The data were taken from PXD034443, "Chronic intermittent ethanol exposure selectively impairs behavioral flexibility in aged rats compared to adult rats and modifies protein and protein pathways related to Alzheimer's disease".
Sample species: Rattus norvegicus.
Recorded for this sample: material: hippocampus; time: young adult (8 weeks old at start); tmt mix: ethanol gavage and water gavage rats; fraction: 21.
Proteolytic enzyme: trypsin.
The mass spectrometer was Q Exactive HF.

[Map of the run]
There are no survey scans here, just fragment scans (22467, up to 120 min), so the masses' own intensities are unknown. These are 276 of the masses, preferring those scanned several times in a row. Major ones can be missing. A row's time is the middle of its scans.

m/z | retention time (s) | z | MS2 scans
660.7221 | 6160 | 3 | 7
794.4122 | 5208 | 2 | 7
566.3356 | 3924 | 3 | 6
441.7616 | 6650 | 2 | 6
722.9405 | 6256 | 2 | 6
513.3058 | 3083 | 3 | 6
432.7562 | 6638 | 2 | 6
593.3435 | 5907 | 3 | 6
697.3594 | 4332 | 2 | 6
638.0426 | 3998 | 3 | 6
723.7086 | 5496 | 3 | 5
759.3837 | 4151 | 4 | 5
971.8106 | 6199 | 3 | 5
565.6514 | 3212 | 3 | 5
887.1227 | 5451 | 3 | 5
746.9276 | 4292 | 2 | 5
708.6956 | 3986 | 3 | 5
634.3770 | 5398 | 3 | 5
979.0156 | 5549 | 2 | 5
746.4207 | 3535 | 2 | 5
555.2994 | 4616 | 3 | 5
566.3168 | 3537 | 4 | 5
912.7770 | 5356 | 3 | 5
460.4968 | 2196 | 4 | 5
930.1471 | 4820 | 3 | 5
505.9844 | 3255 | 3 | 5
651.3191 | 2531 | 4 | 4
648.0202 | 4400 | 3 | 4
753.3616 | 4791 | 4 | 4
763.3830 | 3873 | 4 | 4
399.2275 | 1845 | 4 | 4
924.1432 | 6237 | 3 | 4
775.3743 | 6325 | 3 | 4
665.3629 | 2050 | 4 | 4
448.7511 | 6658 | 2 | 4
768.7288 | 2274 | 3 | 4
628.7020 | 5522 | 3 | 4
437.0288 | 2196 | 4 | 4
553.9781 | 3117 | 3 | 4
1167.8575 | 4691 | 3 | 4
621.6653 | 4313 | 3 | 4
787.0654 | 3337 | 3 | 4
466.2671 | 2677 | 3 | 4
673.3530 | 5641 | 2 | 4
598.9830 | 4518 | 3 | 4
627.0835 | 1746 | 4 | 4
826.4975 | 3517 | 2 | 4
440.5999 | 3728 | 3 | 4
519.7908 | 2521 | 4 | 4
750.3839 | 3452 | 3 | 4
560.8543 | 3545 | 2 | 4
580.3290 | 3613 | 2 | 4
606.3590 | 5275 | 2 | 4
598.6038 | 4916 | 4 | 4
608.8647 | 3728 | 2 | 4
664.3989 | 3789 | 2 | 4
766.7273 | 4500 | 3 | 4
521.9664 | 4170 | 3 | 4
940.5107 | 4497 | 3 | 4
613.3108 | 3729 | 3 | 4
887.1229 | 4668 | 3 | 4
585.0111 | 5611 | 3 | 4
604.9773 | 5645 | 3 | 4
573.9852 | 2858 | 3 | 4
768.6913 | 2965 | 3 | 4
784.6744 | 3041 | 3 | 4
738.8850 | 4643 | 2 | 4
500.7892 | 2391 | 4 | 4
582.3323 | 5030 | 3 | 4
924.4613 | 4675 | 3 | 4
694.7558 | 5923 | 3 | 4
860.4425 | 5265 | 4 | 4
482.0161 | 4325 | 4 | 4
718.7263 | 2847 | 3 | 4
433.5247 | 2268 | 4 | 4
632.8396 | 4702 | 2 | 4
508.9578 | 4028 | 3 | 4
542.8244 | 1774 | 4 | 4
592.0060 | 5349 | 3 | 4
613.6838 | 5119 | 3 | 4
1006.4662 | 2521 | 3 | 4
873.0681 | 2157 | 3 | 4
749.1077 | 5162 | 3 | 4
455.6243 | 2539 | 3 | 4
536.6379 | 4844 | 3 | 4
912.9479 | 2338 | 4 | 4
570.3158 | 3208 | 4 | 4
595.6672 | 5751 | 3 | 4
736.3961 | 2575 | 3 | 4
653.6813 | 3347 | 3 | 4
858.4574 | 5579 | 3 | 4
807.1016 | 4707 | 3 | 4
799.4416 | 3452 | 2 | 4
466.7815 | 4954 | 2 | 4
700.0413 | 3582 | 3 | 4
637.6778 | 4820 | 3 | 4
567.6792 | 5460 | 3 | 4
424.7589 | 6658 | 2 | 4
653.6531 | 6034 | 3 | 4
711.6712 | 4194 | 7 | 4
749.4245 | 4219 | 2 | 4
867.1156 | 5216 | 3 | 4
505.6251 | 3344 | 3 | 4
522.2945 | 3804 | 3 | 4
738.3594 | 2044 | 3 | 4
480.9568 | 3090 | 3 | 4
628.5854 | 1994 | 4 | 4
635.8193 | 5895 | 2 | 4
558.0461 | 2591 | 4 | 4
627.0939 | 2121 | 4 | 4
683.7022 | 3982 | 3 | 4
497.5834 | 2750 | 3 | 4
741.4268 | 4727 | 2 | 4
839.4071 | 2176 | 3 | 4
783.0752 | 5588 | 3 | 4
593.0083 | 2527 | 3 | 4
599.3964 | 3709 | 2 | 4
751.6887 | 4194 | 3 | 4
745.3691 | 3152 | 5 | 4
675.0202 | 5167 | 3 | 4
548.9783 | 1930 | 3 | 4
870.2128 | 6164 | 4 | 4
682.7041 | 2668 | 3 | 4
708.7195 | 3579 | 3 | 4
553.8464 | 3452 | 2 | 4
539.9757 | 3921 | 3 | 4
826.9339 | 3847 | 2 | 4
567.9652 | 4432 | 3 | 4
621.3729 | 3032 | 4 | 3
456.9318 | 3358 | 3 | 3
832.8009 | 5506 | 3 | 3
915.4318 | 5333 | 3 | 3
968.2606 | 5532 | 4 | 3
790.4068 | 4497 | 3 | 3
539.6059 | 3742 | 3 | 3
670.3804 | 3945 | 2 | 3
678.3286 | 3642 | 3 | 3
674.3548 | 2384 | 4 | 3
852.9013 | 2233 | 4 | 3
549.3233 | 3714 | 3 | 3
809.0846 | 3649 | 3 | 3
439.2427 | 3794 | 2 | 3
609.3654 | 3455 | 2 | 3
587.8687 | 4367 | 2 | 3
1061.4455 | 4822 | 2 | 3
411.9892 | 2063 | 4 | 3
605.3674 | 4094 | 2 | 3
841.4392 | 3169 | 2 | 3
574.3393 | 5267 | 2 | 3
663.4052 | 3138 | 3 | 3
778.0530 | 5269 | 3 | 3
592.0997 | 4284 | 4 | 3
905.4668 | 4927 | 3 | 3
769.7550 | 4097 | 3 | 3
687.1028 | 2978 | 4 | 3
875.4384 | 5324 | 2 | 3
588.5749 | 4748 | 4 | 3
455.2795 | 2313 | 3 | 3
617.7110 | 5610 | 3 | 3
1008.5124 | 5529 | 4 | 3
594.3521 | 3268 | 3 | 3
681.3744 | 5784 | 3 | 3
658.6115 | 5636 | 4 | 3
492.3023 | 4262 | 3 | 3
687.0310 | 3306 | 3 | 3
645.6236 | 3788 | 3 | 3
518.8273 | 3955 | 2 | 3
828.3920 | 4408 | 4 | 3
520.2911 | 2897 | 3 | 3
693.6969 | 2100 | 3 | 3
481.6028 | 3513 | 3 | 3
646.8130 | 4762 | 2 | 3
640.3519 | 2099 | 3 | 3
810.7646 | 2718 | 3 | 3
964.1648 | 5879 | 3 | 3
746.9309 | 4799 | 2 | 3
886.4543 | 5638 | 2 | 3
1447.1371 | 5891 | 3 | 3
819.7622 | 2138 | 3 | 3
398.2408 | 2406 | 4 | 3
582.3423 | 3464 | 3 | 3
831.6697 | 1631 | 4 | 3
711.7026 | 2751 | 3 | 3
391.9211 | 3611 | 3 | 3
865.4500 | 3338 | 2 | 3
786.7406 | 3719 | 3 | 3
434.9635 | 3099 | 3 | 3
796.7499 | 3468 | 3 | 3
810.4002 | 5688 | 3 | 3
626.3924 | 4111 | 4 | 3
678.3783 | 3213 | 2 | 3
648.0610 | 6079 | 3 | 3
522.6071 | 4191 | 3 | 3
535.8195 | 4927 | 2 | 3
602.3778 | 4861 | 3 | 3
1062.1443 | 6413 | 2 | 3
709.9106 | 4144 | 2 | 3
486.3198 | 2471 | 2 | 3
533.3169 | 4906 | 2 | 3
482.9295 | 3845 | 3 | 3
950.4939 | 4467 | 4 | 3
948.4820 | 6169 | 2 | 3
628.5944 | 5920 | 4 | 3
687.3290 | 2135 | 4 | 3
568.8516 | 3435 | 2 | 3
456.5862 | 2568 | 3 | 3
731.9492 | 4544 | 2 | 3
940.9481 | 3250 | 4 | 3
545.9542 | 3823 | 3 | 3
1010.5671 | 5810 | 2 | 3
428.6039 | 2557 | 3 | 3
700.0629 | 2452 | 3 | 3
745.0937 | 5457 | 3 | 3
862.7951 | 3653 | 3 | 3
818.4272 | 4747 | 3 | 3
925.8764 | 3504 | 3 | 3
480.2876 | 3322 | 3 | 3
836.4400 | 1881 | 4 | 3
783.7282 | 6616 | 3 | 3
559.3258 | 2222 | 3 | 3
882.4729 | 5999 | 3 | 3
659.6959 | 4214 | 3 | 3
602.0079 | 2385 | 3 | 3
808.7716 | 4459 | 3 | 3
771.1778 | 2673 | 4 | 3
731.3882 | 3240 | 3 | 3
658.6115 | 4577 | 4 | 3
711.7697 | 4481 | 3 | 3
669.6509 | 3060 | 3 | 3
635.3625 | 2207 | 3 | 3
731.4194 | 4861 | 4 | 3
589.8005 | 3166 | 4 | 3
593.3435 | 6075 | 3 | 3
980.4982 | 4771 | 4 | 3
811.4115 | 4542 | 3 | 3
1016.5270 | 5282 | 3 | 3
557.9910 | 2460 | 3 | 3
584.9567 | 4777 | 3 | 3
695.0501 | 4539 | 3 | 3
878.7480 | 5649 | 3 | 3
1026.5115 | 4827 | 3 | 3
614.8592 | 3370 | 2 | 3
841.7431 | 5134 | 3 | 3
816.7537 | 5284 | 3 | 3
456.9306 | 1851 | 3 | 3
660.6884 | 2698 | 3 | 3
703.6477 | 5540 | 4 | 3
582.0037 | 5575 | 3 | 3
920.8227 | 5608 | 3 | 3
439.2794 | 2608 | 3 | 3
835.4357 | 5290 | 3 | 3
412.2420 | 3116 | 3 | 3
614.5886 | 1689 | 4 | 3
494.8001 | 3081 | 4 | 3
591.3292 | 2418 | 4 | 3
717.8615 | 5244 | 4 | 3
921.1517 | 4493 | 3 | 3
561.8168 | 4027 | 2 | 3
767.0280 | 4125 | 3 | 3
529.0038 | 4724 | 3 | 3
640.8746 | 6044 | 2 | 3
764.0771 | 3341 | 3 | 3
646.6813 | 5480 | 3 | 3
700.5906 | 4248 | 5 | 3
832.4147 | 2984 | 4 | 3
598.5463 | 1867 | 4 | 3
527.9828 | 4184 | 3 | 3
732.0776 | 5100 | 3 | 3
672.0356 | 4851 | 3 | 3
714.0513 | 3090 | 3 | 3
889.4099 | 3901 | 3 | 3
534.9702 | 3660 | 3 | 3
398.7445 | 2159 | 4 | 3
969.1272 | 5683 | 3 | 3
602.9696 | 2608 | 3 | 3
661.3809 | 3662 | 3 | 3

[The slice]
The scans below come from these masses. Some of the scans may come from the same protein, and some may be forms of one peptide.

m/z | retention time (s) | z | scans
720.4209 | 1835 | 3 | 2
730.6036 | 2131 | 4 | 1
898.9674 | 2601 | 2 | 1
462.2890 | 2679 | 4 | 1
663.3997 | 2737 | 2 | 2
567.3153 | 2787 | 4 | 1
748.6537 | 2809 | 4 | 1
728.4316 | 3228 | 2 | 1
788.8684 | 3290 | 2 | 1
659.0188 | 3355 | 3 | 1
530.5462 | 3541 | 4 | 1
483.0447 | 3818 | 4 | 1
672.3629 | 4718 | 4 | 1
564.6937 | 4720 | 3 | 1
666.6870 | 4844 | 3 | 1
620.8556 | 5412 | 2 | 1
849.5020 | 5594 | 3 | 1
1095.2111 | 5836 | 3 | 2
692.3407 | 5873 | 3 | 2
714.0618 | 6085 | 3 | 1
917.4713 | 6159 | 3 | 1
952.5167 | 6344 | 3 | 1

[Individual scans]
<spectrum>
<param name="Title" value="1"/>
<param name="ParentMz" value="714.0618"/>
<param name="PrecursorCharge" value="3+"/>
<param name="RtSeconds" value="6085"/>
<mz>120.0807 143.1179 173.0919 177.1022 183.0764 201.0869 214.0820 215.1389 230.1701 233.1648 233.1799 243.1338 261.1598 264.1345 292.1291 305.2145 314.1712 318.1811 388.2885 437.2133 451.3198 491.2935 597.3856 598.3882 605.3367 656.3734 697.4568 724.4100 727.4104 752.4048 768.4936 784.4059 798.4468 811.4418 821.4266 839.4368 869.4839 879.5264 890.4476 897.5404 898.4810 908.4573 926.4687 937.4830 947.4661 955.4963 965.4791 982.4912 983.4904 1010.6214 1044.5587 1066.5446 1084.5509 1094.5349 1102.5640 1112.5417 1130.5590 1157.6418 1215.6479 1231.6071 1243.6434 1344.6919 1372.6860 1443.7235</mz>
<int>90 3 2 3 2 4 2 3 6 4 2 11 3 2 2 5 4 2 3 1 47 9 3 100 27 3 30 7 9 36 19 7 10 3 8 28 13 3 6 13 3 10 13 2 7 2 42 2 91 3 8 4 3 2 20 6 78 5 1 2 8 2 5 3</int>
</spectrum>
Candidate: (tmtpro)-WNFSSGFIEAVFK(tmtpro) (secure)
Ions assigned: F immonium 120.0807, internal-EA-28 173.0919, internal-EA-18 183.0764, internal-EA 201.0869, internal-IE-28 215.1389, internal-FI-28 233.1648, internal-IE 243.1338, internal-FI 261.1598, internal-SGF 292.1291, intact tag 305.2145, internal-IEA 314.1712, internal-GFI 318.1811, y1 451.3198, b1 491.2935, y2 598.3882, b2 605.3367, y3 697.4568, a3 724.4100, b3 752.4048, y4 768.4936, a4 811.4418, b4-18 821.4266, b4 839.4368, y5-18 879.5264, y5 897.5404, b5-18 908.4573, b5 926.4687, a6 955.4963, b6-18 965.4791, b6 983.4904, y6 1010.6214, a7 1102.5640, b7-18 1112.5417, b7 1130.5590, a8 1215.6479, b8 1243.6434, a9 1344.6919, b9 1372.6860, b10 1443.7235

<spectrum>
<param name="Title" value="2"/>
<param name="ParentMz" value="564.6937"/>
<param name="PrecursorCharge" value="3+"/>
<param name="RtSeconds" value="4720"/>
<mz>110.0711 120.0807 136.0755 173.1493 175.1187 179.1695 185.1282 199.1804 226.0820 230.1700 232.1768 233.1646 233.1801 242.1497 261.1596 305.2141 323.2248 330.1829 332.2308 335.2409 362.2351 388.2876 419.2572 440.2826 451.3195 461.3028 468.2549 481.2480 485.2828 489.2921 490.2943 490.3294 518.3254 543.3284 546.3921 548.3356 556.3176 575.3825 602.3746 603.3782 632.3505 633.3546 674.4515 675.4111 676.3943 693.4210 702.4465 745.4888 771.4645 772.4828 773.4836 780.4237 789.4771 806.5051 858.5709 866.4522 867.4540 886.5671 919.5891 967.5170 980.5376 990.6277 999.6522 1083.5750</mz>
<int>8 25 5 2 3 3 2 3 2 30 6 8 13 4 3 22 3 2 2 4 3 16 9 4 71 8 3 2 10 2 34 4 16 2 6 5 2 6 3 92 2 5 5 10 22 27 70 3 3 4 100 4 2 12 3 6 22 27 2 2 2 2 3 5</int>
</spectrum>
Candidate: (tmtpro)-GQIVALLQNK(tmtpro) (secure)
Ions assigned: internal-AL 185.1282, internal-QI 242.1497, intact tag 305.2141, b1 362.2351, y1 451.3195, b2 490.2943, y2-17 548.3356, a3 575.3825, b3 603.3782, a4 674.4515, y3-18 675.4111, y3-17 676.3943, y3 693.4210, b4 702.4465, a5 745.4888, b5 773.4836, y4-17 789.4771, y4 806.5051, a6 858.5709, b6 886.5671, y5 919.5891, y6 990.6277, b7 999.6522

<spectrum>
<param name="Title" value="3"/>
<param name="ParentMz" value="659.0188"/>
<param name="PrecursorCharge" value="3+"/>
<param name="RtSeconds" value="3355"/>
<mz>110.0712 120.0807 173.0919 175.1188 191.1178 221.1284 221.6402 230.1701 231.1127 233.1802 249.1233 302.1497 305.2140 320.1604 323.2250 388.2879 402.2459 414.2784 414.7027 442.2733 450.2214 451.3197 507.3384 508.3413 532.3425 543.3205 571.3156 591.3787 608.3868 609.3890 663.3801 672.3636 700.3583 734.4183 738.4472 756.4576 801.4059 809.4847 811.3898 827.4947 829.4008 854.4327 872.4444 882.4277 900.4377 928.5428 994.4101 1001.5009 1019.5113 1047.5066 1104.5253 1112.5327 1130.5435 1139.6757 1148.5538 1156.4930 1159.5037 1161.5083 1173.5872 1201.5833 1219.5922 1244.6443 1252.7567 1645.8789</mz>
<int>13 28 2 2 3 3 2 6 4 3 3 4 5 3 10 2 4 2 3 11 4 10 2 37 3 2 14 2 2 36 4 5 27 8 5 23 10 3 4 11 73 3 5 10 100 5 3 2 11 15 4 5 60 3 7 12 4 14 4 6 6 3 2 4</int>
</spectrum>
Candidate: (tmtpro)-HEEEAFTAFTGK(tmtpro) (secure)
Ions assigned: H immonium 110.0712, F immonium 120.0807, internal-TA 173.0919, internal-FT-28 221.1284, b1^2 221.6402, internal-FT-18 231.1127, internal-FT 249.1233, internal-AFT-18 302.1497, intact tag 305.2140, internal-AFT 320.1604, a1 414.2784, b1 442.2733, y1 451.3197, y2 508.3413, a2 543.3205, b2 571.3156, y3-18 591.3787, y3 609.3890, a3 672.3636, b3 700.3583, y4-18 738.4472, y4 756.4576, a4 801.4059, y5-18 809.4847, b4-18 811.3898, y5 827.4947, b4 829.4008, a5 872.4444, b5-18 882.4277, b5 900.4377, y6 928.5428, a6 1019.5113, b6 1047.5066, b7-18 1130.5435, b7 1148.5538, b8-18 1201.5833, b8 1219.5922

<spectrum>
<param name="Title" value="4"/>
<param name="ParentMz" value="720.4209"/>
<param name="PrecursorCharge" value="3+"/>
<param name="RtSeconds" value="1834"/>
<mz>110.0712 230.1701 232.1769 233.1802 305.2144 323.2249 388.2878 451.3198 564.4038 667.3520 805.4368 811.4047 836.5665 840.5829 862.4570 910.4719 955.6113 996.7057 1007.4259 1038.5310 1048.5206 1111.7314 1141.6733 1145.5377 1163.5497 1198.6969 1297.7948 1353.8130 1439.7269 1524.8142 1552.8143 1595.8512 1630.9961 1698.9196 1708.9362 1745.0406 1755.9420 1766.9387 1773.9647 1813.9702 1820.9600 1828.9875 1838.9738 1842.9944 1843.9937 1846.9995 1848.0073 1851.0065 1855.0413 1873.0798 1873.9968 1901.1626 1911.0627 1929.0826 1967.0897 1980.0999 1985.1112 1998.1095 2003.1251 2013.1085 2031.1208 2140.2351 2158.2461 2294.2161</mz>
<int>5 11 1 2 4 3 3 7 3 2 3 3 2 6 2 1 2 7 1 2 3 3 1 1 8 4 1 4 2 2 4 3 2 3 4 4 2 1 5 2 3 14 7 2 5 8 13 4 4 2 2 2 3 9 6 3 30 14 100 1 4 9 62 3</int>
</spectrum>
Candidate: EENK(tmtpro)GGEDK(tmtpro)LK(tmtpro) (probable)
Ions assigned: intact tag 305.2144, y1 451.3198, y2 564.4038, b4 805.4368, b5 862.4570, y3 996.7057, b7 1048.5206, y4 1111.7314, b8-18 1145.5377, b8 1163.5497, y6 1297.7948, b9 1595.8512, b10 1708.9362, y9 1901.1626

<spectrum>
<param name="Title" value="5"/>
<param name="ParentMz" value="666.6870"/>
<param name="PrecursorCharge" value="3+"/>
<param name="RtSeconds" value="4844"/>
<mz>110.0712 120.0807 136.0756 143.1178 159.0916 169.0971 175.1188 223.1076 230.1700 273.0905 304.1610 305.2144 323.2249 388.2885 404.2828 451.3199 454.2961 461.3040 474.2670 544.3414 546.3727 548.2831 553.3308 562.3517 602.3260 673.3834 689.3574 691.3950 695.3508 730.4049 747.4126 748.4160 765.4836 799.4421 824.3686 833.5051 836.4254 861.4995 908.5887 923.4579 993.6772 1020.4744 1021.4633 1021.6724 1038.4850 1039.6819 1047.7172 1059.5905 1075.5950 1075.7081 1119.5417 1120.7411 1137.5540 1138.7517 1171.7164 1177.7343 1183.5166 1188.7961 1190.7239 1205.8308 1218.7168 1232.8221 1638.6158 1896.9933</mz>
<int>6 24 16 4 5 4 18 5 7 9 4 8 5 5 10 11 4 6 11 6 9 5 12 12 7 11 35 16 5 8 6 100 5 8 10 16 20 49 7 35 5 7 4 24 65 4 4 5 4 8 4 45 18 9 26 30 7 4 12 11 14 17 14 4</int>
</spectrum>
Candidate: (tmtpro)-VGTEGLVDSFSQGLER (secure)
Ions assigned: F immonium 120.0807, y1 175.1188, y2 304.1610, intact tag 305.2144, b1 404.2828, b2 461.3040, y4 474.2670, b3-18 544.3414, b3 562.3517, y5 602.3260, b4-18 673.3834, y6 689.3574, b4 691.3950, b5-18 730.4049, b5 748.4160, a6 833.5051, y7 836.4254, b6 861.4995, y8 923.4579, y9-18 1020.4744, y9-17 1021.4633, y9 1038.4850, b8 1075.5950, y10-18 1119.5417, y10 1137.5540

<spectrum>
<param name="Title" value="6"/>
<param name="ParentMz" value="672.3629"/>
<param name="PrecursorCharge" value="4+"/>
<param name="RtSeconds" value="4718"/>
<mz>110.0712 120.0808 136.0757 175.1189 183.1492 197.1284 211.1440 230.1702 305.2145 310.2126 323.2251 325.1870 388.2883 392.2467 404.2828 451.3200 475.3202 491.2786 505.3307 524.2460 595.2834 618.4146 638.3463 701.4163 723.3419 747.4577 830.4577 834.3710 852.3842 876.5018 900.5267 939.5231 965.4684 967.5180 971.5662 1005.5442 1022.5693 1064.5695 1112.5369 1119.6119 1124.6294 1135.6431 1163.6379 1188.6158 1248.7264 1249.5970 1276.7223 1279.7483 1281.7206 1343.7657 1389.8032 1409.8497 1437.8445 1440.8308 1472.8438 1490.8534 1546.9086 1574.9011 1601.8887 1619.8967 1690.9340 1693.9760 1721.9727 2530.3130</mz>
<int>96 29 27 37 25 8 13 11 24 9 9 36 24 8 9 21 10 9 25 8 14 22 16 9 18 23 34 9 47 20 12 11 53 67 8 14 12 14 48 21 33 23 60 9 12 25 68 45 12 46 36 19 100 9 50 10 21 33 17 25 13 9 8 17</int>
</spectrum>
Candidate: (tmtpro)-SLLEEEK(tmtpro)HFIEQASFDR (secure)
Ions assigned: H immonium 110.0712, F immonium 120.0808, y1 175.1189, intact tag 305.2145, b1 392.2467, b2 505.3307, y4 524.2460, y5 595.2834, b3 618.4146, y6 723.3419, b4 747.4577, y7-18 834.3710, y7 852.3842, b5 876.5018, y8 965.4684, b6 1005.5442, y9 1112.5369, y10 1249.5970, a7 1409.8497, b7 1437.8445, a8 1546.9086, b8 1574.9011, a9 1693.9760, b9 1721.9727

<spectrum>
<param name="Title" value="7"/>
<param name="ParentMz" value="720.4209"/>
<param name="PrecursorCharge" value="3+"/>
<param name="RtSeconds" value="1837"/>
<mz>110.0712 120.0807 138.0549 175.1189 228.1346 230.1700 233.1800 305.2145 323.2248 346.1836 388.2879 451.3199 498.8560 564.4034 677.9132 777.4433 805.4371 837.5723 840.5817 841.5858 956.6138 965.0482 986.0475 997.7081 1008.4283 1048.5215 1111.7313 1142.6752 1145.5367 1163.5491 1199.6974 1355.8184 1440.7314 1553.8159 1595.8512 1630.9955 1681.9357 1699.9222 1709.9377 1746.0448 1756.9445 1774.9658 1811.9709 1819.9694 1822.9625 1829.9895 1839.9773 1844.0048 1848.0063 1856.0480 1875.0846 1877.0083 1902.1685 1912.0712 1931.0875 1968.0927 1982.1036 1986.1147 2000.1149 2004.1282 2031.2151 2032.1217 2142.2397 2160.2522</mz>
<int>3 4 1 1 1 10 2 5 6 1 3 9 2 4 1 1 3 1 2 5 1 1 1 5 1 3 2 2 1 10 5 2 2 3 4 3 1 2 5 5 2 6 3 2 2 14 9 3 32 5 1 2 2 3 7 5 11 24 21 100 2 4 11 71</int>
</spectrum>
The same precursor as scan 4 and at about the same time. Recurring here: that scan's b4, b7, b8, b9, y1, y2 and y4.
Candidate: EENK(tmtpro)GGEDK(tmtpro)LK(tmtpro) (favoured)
Ions assigned: intact tag 305.2145, y1 451.3199, y3^2 498.8560, y2 564.4034, y7^2 677.9132, a4 777.4433, b4 805.4371, b7 1048.5215, y4 1111.7313, b8-18 1145.5367, b8 1163.5491, b9 1595.8512

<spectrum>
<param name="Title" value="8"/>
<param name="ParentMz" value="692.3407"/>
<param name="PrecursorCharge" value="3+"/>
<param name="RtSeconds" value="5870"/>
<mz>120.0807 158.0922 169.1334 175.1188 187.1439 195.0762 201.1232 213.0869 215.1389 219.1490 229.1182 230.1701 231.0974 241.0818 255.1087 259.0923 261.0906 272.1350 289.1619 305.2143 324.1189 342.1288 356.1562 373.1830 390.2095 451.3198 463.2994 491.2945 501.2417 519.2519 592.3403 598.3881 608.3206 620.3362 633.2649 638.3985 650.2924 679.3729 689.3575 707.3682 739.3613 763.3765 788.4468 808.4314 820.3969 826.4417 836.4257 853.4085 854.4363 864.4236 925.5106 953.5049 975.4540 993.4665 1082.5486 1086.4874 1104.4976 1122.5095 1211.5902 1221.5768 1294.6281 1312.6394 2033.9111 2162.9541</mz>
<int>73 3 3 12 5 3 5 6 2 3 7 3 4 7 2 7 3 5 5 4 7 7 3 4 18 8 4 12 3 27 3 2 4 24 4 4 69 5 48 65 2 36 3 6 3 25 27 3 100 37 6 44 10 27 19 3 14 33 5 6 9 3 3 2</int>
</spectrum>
Candidate: (tmtpro)-WESFVEETLMETNR (secure)
Ions assigned: F immonium 120.0807, y1-17 158.0922, y1 175.1188, internal-TL-28 187.1439, internal-VE-28 201.1232, internal-ET-18 213.0869, internal-TL 215.1389, internal-VE 229.1182, internal-ET 231.0974, internal-EE-18 241.0818, internal-EE 259.0923, internal-ME 261.0906, y2-17 272.1350, y2 289.1619, intact tag 305.2143, y3-17 373.1830, y3 390.2095, a1 463.2994, b1 491.2945, y4-18 501.2417, y4 519.2519, a2 592.3403, b2 620.3362, y5-17 633.2649, y5 650.2924, a3 679.3729, b3-18 689.3575, b3 707.3682, y6 763.3765, a4 826.4417, b4-18 836.4257, b4 854.4363, y7 864.4236, a5 925.5106, b5 953.5049, y8-18 975.4540, y8 993.4665, b6 1082.5486, y9-18 1104.4976, y9 1122.5095, b7 1211.5902, y10 1221.5768, b8-18 1294.6281, b8 1312.6394

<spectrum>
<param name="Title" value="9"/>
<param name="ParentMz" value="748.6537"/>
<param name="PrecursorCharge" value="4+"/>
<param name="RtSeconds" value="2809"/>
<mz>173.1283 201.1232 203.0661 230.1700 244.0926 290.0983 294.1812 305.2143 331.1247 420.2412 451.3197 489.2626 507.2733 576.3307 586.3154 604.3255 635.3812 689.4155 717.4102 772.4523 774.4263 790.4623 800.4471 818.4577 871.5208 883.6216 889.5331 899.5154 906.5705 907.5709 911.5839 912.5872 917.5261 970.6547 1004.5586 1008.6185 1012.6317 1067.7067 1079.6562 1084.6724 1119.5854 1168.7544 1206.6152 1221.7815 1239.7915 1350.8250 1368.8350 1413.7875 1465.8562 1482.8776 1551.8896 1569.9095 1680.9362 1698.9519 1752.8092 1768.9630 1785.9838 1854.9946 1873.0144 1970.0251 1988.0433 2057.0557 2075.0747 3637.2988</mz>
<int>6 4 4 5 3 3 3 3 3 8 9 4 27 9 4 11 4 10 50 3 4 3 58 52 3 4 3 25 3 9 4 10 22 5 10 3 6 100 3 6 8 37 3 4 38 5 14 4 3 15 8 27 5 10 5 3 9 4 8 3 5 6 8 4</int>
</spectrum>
Candidate: (tmtpro)-DSPITVSDSSESNEATPSK(tmtpro)K(tmtpro) (secure)
Ions assigned: internal-TV-28 173.1283, internal-TV 201.1232, internal-SD 203.0661, internal-NE 244.0926, internal-SDS 290.0983, intact tag 305.2143, internal-ESN 331.1247, b1 420.2412, y1 451.3197, b2-18 489.2626, b2 507.2733, a3 576.3307, b3-18 586.3154, b3 604.3255, a4 689.4155, b4 717.4102, a5 790.4623, b5-18 800.4471, b5 818.4577, y2 883.6216, a6 889.5331, b6-18 899.5154, b6 917.5261, y3 970.6547, b7 1004.5586, y4 1067.7067, b8 1119.5854, y5 1168.7544, b9 1206.6152, y6-18 1221.7815, y6 1239.7915, y7-18 1350.8250, y7 1368.8350, y8-17 1465.8562, y8 1482.8776, y9-18 1551.8896, y9 1569.9095, y10-18 1680.9362, y10 1698.9519, b14 1752.8092, y11-17 1768.9630, y11 1785.9838, y12-18 1854.9946, y12 1873.0144, y13-18 1970.0251, y13 1988.0433, y14-18 2057.0557, y14 2075.0747

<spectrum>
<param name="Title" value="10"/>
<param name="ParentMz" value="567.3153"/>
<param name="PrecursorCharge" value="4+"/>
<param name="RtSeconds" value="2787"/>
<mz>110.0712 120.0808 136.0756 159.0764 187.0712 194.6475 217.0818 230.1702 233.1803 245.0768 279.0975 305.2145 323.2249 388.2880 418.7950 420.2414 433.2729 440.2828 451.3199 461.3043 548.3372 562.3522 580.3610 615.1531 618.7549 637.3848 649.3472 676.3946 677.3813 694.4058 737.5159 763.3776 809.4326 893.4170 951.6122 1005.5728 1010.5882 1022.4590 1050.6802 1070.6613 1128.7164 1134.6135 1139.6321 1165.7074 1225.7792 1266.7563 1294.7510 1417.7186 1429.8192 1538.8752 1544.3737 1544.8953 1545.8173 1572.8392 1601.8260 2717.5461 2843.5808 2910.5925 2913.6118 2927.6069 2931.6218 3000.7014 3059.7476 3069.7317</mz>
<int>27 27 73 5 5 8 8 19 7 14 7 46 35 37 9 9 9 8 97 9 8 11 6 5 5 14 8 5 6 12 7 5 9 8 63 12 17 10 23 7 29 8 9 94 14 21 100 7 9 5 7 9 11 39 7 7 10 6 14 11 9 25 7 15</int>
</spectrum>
Candidate: (tmtpro)-K(tmtpro)VDVDEYDENK(tmtpro) (secure)
Ions assigned: Y immonium 136.0756, internal-DE-28 217.0818, internal-DE 245.0768, internal-YD 279.0975, intact tag 305.2145, b2^2 418.7950, y1 451.3199, y2-17 548.3372, y3-18 676.3946, y3-17 677.3813, y3 694.4058, b1 737.5159, y4 809.4326, b3 951.6122, b4 1050.6802, b5 1165.7074, a6 1266.7563, b6 1294.7510, b8 1572.8392

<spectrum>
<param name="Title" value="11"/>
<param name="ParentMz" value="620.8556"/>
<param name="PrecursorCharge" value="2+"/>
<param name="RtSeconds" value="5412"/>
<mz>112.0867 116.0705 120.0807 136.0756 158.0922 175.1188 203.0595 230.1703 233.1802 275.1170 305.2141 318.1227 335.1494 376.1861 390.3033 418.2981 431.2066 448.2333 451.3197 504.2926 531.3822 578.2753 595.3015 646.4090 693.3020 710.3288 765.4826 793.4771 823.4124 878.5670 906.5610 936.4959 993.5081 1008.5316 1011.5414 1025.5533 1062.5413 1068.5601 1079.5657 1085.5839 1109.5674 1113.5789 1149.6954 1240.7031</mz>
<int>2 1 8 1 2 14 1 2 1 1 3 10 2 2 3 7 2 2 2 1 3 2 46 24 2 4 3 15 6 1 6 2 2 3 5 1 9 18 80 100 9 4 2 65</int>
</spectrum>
Candidate: (tmtpro)-LLDFLC(cam)R (secure)
Ions assigned: R-17 immonium 112.0867, F immonium 120.0807, y1-17 158.0922, y1 175.1188, intact tag 305.2141, y2-17 318.1227, y2 335.1494, internal-LDF 376.1861, a1 390.3033, b1 418.2981, y3-17 431.2066, y3 448.2333, b2 531.3822, y4-17 578.2753, y4 595.3015, b3 646.4090, y5-17 693.3020, y5 710.3288, a4 765.4826, b4 793.4771, y6 823.4124, a5 878.5670, b5 906.5610, precursor 1240.7031

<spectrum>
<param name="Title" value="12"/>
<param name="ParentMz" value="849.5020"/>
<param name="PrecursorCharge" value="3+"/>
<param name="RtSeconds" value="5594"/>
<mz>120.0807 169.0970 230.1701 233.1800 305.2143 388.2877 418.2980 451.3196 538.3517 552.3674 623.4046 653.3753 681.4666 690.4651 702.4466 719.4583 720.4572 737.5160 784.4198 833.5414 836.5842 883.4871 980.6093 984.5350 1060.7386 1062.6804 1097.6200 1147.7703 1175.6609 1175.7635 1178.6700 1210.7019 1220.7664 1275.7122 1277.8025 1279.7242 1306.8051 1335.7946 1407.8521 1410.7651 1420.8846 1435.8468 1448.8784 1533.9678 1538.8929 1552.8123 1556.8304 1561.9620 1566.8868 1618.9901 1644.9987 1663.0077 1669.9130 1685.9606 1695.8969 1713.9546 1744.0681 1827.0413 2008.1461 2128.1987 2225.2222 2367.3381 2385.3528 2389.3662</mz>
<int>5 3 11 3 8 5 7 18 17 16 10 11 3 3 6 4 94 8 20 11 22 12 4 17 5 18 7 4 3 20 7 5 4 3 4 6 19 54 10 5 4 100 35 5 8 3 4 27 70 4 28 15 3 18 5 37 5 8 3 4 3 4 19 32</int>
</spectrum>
Candidate: (tmtpro)-K(tmtpro)VPELMEMFLPATK(tmtpro) (secure)
Ions assigned: F immonium 120.0807, internal-PA 169.0970, intact tag 305.2143, y1 451.3196, y2 552.3674, y3 623.4046, y4-18 702.4466, y4 720.4572, b1 737.5160, y5 833.5414, b2 836.5842, y6 980.6093, b4 1062.6804, a5 1147.7703, b5 1175.7635, b6 1306.8051, a7 1407.8521, b7 1435.8468, a8 1538.8929, b8 1566.8868, a9 1685.9606, b9 1713.9546, b10 1827.0413

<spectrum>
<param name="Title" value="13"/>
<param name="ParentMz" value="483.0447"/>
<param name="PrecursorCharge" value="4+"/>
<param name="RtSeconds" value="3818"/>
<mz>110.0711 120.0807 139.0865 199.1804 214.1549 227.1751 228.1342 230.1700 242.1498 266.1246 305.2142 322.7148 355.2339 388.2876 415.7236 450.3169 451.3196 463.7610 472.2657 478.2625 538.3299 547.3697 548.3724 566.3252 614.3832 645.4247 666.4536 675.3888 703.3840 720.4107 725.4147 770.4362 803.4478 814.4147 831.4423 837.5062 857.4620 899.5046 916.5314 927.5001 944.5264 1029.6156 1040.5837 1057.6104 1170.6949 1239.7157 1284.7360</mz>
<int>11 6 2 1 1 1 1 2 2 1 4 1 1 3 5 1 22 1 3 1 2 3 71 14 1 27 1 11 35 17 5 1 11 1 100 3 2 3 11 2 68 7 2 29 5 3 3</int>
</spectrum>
Candidate: (tmtpro)-NFHQLLLNPPK(tmtpro) (secure)
Ions assigned: H immonium 110.0711, F immonium 120.0807, internal-LL-28 199.1804, internal-QL-28 214.1549, internal-LL 227.1751, internal-LN 228.1342, internal-QL 242.1498, internal-HQ 266.1246, intact tag 305.2142, internal-QLL 355.2339, y1 451.3196, b5-18^2 463.7610, a2 538.3299, y2 548.3724, b2 566.3252, y3 645.4247, a3 675.3888, b3 703.3840, a4 803.4478, b4-17 814.4147, b4 831.4423, a5 916.5314, b5-17 927.5001, b5 944.5264, a6 1029.6156, b6-17 1040.5837, b6 1057.6104, b7 1170.6949, b8 1284.7360

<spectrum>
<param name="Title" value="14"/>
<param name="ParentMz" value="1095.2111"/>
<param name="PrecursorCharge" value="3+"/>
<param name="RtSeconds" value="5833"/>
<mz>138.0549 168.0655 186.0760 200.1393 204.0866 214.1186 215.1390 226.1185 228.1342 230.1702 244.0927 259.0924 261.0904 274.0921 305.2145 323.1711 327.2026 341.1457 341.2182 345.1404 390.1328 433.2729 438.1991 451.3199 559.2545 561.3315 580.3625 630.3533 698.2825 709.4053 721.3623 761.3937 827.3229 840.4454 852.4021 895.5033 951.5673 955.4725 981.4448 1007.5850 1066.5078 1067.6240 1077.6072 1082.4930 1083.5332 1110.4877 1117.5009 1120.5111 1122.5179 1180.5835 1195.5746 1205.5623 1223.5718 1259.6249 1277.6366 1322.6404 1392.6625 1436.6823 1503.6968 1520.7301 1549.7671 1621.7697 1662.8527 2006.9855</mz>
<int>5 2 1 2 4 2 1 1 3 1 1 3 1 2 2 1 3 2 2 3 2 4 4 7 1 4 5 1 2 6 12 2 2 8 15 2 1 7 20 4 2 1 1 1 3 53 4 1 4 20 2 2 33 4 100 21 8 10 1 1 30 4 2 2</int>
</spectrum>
Candidate: (tmtpro)-QQC(cam)MEELVNLITQDPPQDMEEK(tmtpro) (secure)
Ions assigned: internal-NL-28 200.1393, internal-VN 214.1186, internal-IT 215.1390, internal-PQ 226.1185, internal-NL 228.1342, internal-QD 244.0927, internal-EE 259.0924, internal-ME 261.0904, intact tag 305.2145, internal-PPQ 323.1711, internal-LVN 327.2026, internal-QDP 341.1457, internal-NLI 341.2182, internal-TQD 345.1404, internal-MEE 390.1328, b1 433.2729, internal-QDPP 438.1991, y1 451.3199, b2 561.3315, y2 580.3625, internal-PPQDME 698.2825, y3 709.4053, b3 721.3623, y4 840.4454, b4 852.4021, y5 955.4725, b5 981.4448, y6-17 1066.5078, a6 1082.4930, y6 1083.5332, b6 1110.4877, y7 1180.5835, a7 1195.5746, b7-18 1205.5623, b7 1223.5718, y8-18 1259.6249, y8 1277.6366, b8 1322.6404, y9 1392.6625, b9 1436.6823, y10-17 1503.6968, y10 1520.7301, b10 1549.7671, y11 1621.7697, b11 1662.8527, b14 2006.9855

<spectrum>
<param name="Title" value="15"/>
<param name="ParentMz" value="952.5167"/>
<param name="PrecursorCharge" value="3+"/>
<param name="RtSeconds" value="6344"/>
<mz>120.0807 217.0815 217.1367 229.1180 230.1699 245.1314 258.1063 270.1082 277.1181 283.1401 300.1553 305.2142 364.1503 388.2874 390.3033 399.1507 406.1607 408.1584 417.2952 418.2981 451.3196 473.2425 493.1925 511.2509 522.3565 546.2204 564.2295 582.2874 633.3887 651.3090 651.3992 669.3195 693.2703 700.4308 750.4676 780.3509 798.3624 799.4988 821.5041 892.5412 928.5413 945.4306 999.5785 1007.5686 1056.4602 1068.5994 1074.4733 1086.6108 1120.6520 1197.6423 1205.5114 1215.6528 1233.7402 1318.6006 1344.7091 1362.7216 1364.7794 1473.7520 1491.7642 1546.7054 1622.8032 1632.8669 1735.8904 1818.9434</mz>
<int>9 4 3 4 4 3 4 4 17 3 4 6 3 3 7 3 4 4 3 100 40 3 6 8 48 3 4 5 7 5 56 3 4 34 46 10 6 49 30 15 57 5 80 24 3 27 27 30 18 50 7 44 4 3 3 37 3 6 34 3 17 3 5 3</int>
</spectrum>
Candidate: (tmtpro)-IPGQVEASEFEMILDAAVEAK(tmtpro) (secure)
Ions assigned: F immonium 120.0807, internal-SE 217.0815, internal-MI-28 217.1367, internal-VE 229.1180, internal-MI 245.1314, internal-DAA 258.1063, internal-EF 277.1181, internal-PGQ 283.1401, internal-VEA 300.1553, intact tag 305.2142, internal-SEF 364.1503, a1 390.3033, internal-EFE 406.1607, internal-FEM 408.1584, b1 418.2981, y1 451.3196, internal-MILD 473.2425, internal-SEFE 493.1925, internal-PGQVE 511.2509, y2 522.3565, internal-PGQVEA 582.2874, y3-18 633.3887, y3 651.3992, b4 700.4308, y4 750.4676, b5 799.4988, y5 821.5041, y6 892.5412, b6 928.5413, b7 999.5785, y7 1007.5686, b8-18 1068.5994, b8 1086.6108, y8 1120.6520, b9-18 1197.6423, b9 1215.6528, y9 1233.7402, b10-18 1344.7091, b10 1362.7216, y10 1364.7794, b11-18 1473.7520, b11 1491.7642, b12 1622.8032, b13 1735.8904

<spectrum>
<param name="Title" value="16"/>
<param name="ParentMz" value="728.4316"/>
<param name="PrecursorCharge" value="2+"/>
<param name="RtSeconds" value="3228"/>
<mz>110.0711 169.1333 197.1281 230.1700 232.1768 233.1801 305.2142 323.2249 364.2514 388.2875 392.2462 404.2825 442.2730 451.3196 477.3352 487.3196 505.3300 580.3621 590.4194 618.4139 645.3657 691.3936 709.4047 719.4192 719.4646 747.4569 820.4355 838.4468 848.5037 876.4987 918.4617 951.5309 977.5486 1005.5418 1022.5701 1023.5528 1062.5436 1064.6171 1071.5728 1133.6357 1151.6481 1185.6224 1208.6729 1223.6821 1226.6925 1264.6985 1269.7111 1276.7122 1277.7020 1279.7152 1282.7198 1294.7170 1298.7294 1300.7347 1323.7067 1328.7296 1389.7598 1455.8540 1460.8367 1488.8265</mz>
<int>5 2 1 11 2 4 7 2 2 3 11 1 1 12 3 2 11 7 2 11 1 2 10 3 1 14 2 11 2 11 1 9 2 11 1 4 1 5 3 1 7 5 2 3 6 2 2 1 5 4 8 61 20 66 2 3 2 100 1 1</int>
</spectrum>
Compared with scan 6, the neutral mass is about 1230.57 Da lighter. The peaks in common include that scan's b1, b2, b3, b4, b5 and b6.
Candidate: (tmtpro)-SLLEEEK(tmtpro) (secure)
Ions assigned: intact tag 305.2142, a1 364.2514, b1 392.2462, y1 451.3196, a2 477.3352, b2-18 487.3196, b2 505.3300, y2 580.3621, a3 590.4194, b3 618.4139, y3-18 691.3936, y3 709.4047, precursor-18^2 719.4192, a4 719.4646, b4 747.4569, y4-18 820.4355, y4 838.4468, a5 848.5037, b5 876.4987, y5 951.5309, a6 977.5486, b6 1005.5418, y6 1064.6171, precursor 1455.8540

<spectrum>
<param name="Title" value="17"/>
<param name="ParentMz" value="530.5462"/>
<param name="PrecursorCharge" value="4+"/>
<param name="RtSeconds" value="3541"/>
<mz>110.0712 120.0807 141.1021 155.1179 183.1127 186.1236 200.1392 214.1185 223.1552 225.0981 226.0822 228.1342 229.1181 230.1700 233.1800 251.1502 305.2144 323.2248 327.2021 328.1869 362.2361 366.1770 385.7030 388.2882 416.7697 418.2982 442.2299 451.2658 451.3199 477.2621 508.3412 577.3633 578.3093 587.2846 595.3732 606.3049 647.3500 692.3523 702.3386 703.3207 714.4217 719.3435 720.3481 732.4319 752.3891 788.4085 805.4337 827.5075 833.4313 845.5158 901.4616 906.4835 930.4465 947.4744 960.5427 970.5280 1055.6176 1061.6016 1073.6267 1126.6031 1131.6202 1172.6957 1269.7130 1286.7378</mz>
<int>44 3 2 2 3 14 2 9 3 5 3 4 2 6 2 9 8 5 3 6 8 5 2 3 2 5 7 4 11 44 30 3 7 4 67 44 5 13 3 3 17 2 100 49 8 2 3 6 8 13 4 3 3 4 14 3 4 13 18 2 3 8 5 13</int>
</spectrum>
Candidate: (tmtpro)-GDENINVLDLHSGK(tmtpro) (secure)
Ions assigned: H immonium 110.0712, internal-NV-28 186.1236, internal-NI-28 200.1392, internal-NV 214.1185, internal-LH-28 223.1552, internal-HS 225.0981, internal-NI 228.1342, internal-LD 229.1181, internal-LH 251.1502, intact tag 305.2144, internal-INV 327.2021, internal-VLD 328.1869, b1 362.2361, internal-DLH 366.1770, internal-NVLD 442.2299, y1 451.3199, b2 477.2621, y2 508.3412, y3-18 577.3633, a3 578.3093, y3 595.3732, b3 606.3049, a4 692.3523, b4-18 702.3386, b4-17 703.3207, y4-18 714.4217, b4 720.3481, y4 732.4319, a5 805.4337, y5-18 827.5075, b5 833.4313, y5 845.5158, b6-17 930.4465, b6 947.4744, y6 960.5427, y7-18 1055.6176, y7 1073.6267, y8 1172.6957, y9-17 1269.7130, y9 1286.7378

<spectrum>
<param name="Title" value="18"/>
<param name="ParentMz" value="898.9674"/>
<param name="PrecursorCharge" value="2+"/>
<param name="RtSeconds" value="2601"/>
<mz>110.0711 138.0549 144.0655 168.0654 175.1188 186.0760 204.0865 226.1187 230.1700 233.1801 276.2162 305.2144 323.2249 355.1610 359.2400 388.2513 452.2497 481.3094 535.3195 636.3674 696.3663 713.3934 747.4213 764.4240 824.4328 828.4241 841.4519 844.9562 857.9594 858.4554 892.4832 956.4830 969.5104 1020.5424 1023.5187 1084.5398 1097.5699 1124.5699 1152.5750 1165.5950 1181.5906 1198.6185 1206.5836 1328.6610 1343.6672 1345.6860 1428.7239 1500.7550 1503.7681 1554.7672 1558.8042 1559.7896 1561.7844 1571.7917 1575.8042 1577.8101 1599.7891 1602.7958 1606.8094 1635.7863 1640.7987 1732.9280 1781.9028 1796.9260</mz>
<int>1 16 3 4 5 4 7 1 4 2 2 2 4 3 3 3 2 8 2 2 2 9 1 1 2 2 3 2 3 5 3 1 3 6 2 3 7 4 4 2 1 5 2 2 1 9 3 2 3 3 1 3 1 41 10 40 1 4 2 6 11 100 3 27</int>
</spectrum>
Candidate: (tmtpro)-M(ox)FTQQQPQELAR (probable)
Ions assigned: y1 175.1188, intact tag 305.2144, y3 359.2400, b1 452.2497, b2-64 535.3195, b3-64 636.3674, y6-17 696.3663, y6 713.3934, b4-64 764.4240, y7-17 824.4328, b4 828.4241, y7 841.4519, b5-64 892.4832, b5 956.4830, y8 969.5104, b6-64 1020.5424, b6 1084.5398, y9 1097.5699, b7 1181.5906, y10 1198.6185, y11-17 1328.6610, y11 1345.6860, precursor 1796.9260

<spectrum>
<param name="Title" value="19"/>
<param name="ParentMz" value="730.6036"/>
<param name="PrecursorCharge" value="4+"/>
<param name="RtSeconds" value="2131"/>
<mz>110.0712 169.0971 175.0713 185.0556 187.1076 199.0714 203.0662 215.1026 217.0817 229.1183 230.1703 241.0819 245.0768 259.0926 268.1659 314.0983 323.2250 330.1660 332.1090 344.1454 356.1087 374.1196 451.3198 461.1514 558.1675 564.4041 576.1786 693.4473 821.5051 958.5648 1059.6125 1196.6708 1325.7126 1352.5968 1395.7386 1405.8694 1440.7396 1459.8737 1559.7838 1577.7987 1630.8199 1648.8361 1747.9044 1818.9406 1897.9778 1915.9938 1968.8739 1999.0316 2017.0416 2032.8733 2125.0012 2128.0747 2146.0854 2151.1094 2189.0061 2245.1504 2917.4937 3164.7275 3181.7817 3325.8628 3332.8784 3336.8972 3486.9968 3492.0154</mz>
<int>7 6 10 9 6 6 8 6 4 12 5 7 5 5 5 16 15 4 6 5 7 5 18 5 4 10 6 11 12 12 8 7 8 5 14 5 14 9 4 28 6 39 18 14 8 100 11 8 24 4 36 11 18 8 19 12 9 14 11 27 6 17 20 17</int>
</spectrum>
Candidate: DSEEDVVETPAVAHDEHTHQEIK(tmtpro) (secure)
Ions assigned: H immonium 110.0712, internal-PA 169.0971, a2 175.0713, b2-18 185.0556, internal-DV-28 187.1076, internal-SE-18 199.0714, b2 203.0662, internal-DV 215.1026, internal-SE 217.0817, internal-VE 229.1183, internal-EE-18 241.0819, internal-ED 245.0768, internal-EE 259.0926, internal-PAV 268.1659, b3-18 314.0983, internal-VET 330.1660, b3 332.1090, internal-EDV 344.1454, internal-EED-18 356.1087, internal-EED 374.1196, y1 451.3198, b4 461.1514, b5-18 558.1675, y2 564.4041, b5 576.1786, y3 693.4473, y4 821.5051, y5 958.5648, y6 1059.6125, y7 1196.6708, y8 1325.7126, y9 1440.7396, y10-18 1559.7838, y10 1577.7987, y11-18 1630.8199, y11 1648.8361, y12 1747.9044, y13 1818.9406, y14-18 1897.9778, y14 1915.9938, y15-18 1999.0316, y15 2017.0416, y16-18 2128.0747, y16 2146.0854, y17 2245.1504

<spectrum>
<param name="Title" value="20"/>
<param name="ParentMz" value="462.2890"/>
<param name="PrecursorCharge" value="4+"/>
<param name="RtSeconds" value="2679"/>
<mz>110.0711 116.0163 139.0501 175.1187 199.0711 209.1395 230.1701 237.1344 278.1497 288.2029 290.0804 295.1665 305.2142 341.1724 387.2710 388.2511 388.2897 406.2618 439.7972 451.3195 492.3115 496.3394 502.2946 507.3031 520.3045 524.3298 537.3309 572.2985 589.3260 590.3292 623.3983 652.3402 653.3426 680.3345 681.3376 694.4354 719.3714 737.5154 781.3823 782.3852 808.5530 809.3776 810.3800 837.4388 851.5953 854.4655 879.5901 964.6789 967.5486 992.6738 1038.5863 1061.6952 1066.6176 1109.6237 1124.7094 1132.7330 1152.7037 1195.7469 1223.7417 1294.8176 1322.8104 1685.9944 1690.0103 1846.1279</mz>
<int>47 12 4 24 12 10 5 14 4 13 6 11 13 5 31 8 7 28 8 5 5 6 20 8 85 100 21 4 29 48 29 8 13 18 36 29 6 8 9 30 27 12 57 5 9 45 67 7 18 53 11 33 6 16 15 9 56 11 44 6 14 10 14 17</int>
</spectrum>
Candidate: (tmtpro)-K(tmtpro)AALC(cam)AVHVIR (secure)
Ions assigned: H immonium 110.0711, y1 175.1187, internal-VH-28 209.1395, internal-VH 237.1344, y2 288.2029, intact tag 305.2142, y3 387.2710, y4-17 507.3031, y4 524.3298, y5 623.3983, y6 694.4354, b1 737.5154, b2 808.5530, y7-17 837.4388, a3 851.5953, y7 854.4655, b3 879.5901, a4 964.6789, y8 967.5486, b4 992.6738, y9 1038.5863, y10 1109.6237, a5 1124.7094, b5 1152.7037, a6 1195.7469, b6 1223.7417, a7 1294.8176, b7 1322.8104, precursor 1846.1279

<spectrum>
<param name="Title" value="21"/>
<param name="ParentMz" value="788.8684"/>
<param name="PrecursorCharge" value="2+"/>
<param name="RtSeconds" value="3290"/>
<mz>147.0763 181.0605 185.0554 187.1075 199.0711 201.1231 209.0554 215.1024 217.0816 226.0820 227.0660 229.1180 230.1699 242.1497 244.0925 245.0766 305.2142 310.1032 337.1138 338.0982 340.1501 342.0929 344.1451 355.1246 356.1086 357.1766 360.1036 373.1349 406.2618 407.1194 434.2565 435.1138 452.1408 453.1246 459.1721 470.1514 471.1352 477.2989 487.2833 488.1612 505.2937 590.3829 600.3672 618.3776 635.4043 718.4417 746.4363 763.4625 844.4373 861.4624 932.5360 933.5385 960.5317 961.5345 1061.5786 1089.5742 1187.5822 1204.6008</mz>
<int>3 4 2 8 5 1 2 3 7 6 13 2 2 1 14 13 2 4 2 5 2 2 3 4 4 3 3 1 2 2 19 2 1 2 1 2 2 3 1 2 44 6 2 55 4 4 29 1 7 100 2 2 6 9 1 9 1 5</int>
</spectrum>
Candidate: (tmtpro)-EALQDVEDEN(-nh3)Q (favoured)
Ions assigned: y1 147.0763, internal-DV-28 187.1075, internal-VE-28 201.1231, internal-DV 215.1024, internal-ED-28 217.0816, y2-18 226.0820, y2-17 227.0660, internal-VE 229.1180, internal-LQ 242.1497, y2 244.0925, internal-ED 245.0766, intact tag 305.2142, internal-DEN(-nh3) 342.0929, internal-DVE 344.1451, y3-18 355.1246, y3-17 356.1086, internal-LQD 357.1766, y3 373.1349, a1 406.2618, b1 434.2565, internal-DVED 459.1721, y4-18 470.1514, y4-17 471.1352, a2 477.2989, b2-18 487.2833, y4 488.1612, b2 505.2937, a3 590.3829, b3-18 600.3672, b3 618.3776, a4 718.4417, b4 746.4363, b5-17 844.4373, b5 861.4624, a6 932.5360, a6 iso1 933.5385, b6 960.5317, a7 1061.5786, b7 1089.5742, b8-17 1187.5822, b8 1204.6008

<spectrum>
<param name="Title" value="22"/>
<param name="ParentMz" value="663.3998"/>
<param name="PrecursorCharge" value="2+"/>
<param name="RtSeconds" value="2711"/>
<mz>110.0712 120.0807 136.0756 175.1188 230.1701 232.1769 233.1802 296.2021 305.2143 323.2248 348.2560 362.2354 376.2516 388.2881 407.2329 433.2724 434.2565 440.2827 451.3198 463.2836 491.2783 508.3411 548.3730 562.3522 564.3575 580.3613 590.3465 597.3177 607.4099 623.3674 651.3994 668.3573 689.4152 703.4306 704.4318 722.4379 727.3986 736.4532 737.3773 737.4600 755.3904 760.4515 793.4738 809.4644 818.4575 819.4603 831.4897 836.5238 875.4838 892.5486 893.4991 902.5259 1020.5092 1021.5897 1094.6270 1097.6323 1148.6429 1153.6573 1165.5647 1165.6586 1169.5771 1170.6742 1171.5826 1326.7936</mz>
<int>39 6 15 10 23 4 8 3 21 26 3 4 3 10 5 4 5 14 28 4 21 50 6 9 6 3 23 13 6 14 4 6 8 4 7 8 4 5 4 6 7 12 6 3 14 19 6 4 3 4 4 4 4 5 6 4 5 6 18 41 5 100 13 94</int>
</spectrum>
Candidate: (tmtpro)-GEVLDGK(tmtpro) (secure)
Ions assigned: intact tag 305.2143, b1 362.2354, y1 451.3198, a2 463.2836, b2 491.2783, y2 508.3411, a3 562.3522, b3 590.3465, y3 623.3674, b4 703.4306, y4 736.4532, b5 818.4575, b6 875.4838

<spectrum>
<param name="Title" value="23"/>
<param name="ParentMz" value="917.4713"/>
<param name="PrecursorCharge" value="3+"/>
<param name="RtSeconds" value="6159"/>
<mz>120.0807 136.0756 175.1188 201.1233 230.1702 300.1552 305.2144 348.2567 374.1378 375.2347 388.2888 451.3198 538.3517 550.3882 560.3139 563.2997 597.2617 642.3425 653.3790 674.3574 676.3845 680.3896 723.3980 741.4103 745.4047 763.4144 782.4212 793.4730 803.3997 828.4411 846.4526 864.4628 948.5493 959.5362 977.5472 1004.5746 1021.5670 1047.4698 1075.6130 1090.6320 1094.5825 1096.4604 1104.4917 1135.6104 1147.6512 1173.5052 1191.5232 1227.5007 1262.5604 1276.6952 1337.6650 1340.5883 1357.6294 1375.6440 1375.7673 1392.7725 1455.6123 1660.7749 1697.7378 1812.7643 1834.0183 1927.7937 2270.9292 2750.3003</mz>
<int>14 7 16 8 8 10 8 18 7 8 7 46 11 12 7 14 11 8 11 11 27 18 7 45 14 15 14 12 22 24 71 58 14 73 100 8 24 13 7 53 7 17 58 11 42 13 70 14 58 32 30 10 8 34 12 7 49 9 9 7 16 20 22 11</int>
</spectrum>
Candidate: (tmtpro)-EEISTLIGEVLASGEDENGQSLR (secure)
Ions assigned: y1 175.1188, internal-IS 201.1233, internal-IGE 300.1552, intact tag 305.2144, y3 375.2347, y5 560.3139, b2 563.2997, y6 674.3574, b3 676.3845, b4-18 745.4047, b4 763.4144, y7 803.3997, b5-18 846.4526, b5 864.4628, b6-18 959.5362, b6 977.5472, y9 1047.4698, b7 1090.6320, y10 1104.4917, b8 1147.6512, y11-18 1173.5052, y11 1191.5232, y12 1262.5604, b9 1276.6952, y13-18 1357.6294, y13 1375.6440, b10 1375.7673, y16 1660.7749

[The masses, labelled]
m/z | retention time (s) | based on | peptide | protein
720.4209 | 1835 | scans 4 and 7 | EENK(tmtpro)GGEDK(tmtpro)LK(tmtpro) | Ywhae
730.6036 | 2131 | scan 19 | DSEEDVVETPAVAHDEHTHQEIK(tmtpro) | Dbt
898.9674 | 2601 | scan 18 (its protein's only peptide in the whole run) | (tmtpro)-M(ox)FTQQQPQELAR | Kctd12 (rests on one peptide)
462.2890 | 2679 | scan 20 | (tmtpro)-K(tmtpro)AALC(cam)AVHVIR | Ap1g1
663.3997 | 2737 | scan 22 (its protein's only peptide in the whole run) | (tmtpro)-GEVLDGK(tmtpro) | Rundc3a (rests on one peptide)
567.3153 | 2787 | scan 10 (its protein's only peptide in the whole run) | (tmtpro)-K(tmtpro)VDVDEYDENK(tmtpro) | Arpc5 (rests on one peptide)
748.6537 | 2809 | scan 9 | (tmtpro)-DSPITVSDSSESNEATPSK(tmtpro)K(tmtpro) | Nwd2
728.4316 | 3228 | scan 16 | (tmtpro)-SLLEEEK(tmtpro) | Nwd2
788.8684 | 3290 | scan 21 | (tmtpro)-EALQDVEDEN(-nh3)Q (uncertain) | Ywhae, if the peptide is right
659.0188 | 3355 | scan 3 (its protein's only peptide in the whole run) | (tmtpro)-HEEEAFTAFTGK(tmtpro) | Mrps34 (rests on one peptide)
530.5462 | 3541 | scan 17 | (tmtpro)-GDENINVLDLHSGK(tmtpro) | Nwd2
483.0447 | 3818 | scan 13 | (tmtpro)-NFHQLLLNPPK(tmtpro) | Ppp6r2
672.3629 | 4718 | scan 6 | (tmtpro)-SLLEEEK(tmtpro)HFIEQASFDR | Nwd2
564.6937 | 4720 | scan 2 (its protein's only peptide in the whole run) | (tmtpro)-GQIVALLQNK(tmtpro) | Arhgef37 (rests on one peptide)
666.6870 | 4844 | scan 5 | (tmtpro)-VGTEGLVDSFSQGLER | Ppp6r2
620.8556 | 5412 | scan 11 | (tmtpro)-LLDFLC(cam)R | Ppp6r2
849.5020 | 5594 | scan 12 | (tmtpro)-K(tmtpro)VPELMEMFLPATK(tmtpro) | Ap1g1
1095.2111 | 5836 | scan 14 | (tmtpro)-QQC(cam)MEELVNLITQDPPQDMEEK(tmtpro) | Ppp6r2
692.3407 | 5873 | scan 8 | (tmtpro)-WESFVEETLMETNR | Ppp6r2
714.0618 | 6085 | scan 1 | (tmtpro)-WNFSSGFIEAVFK(tmtpro) | Nwd2
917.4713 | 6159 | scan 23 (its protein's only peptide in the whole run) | (tmtpro)-EEISTLIGEVLASGEDENGQSLR | Thumpd3 (rests on one peptide)
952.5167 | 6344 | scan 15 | (tmtpro)-IPGQVEASEFEMILDAAVEAK(tmtpro) | Nwd2

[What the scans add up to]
- Scans 1, 6, 9, 15, 16 and 17: 6 peptides of NACHT and WD repeat domain containing 2 (Nwd2, A0A0G2JZT1). These scans cover residues 143-163, 804-820, 1355-1367, 1556-1569 and 1712-1731 of its 1754 residues.
- Scans 5, 8, 11, 13 and 14: 5 peptides of Protein phosphatase 6, regulatory subunit 2 (Ppp6r2, A0A0G2JV49). These scans cover residues 44-72, 281-296, 314-324 and 517-530 of its 949 residues.
- Scans 12 and 20: 2 peptides of AP-1 complex subunit gamma (Ap1g1, A0A8I5Y697). These scans cover residues 184-208 of its 850 residues.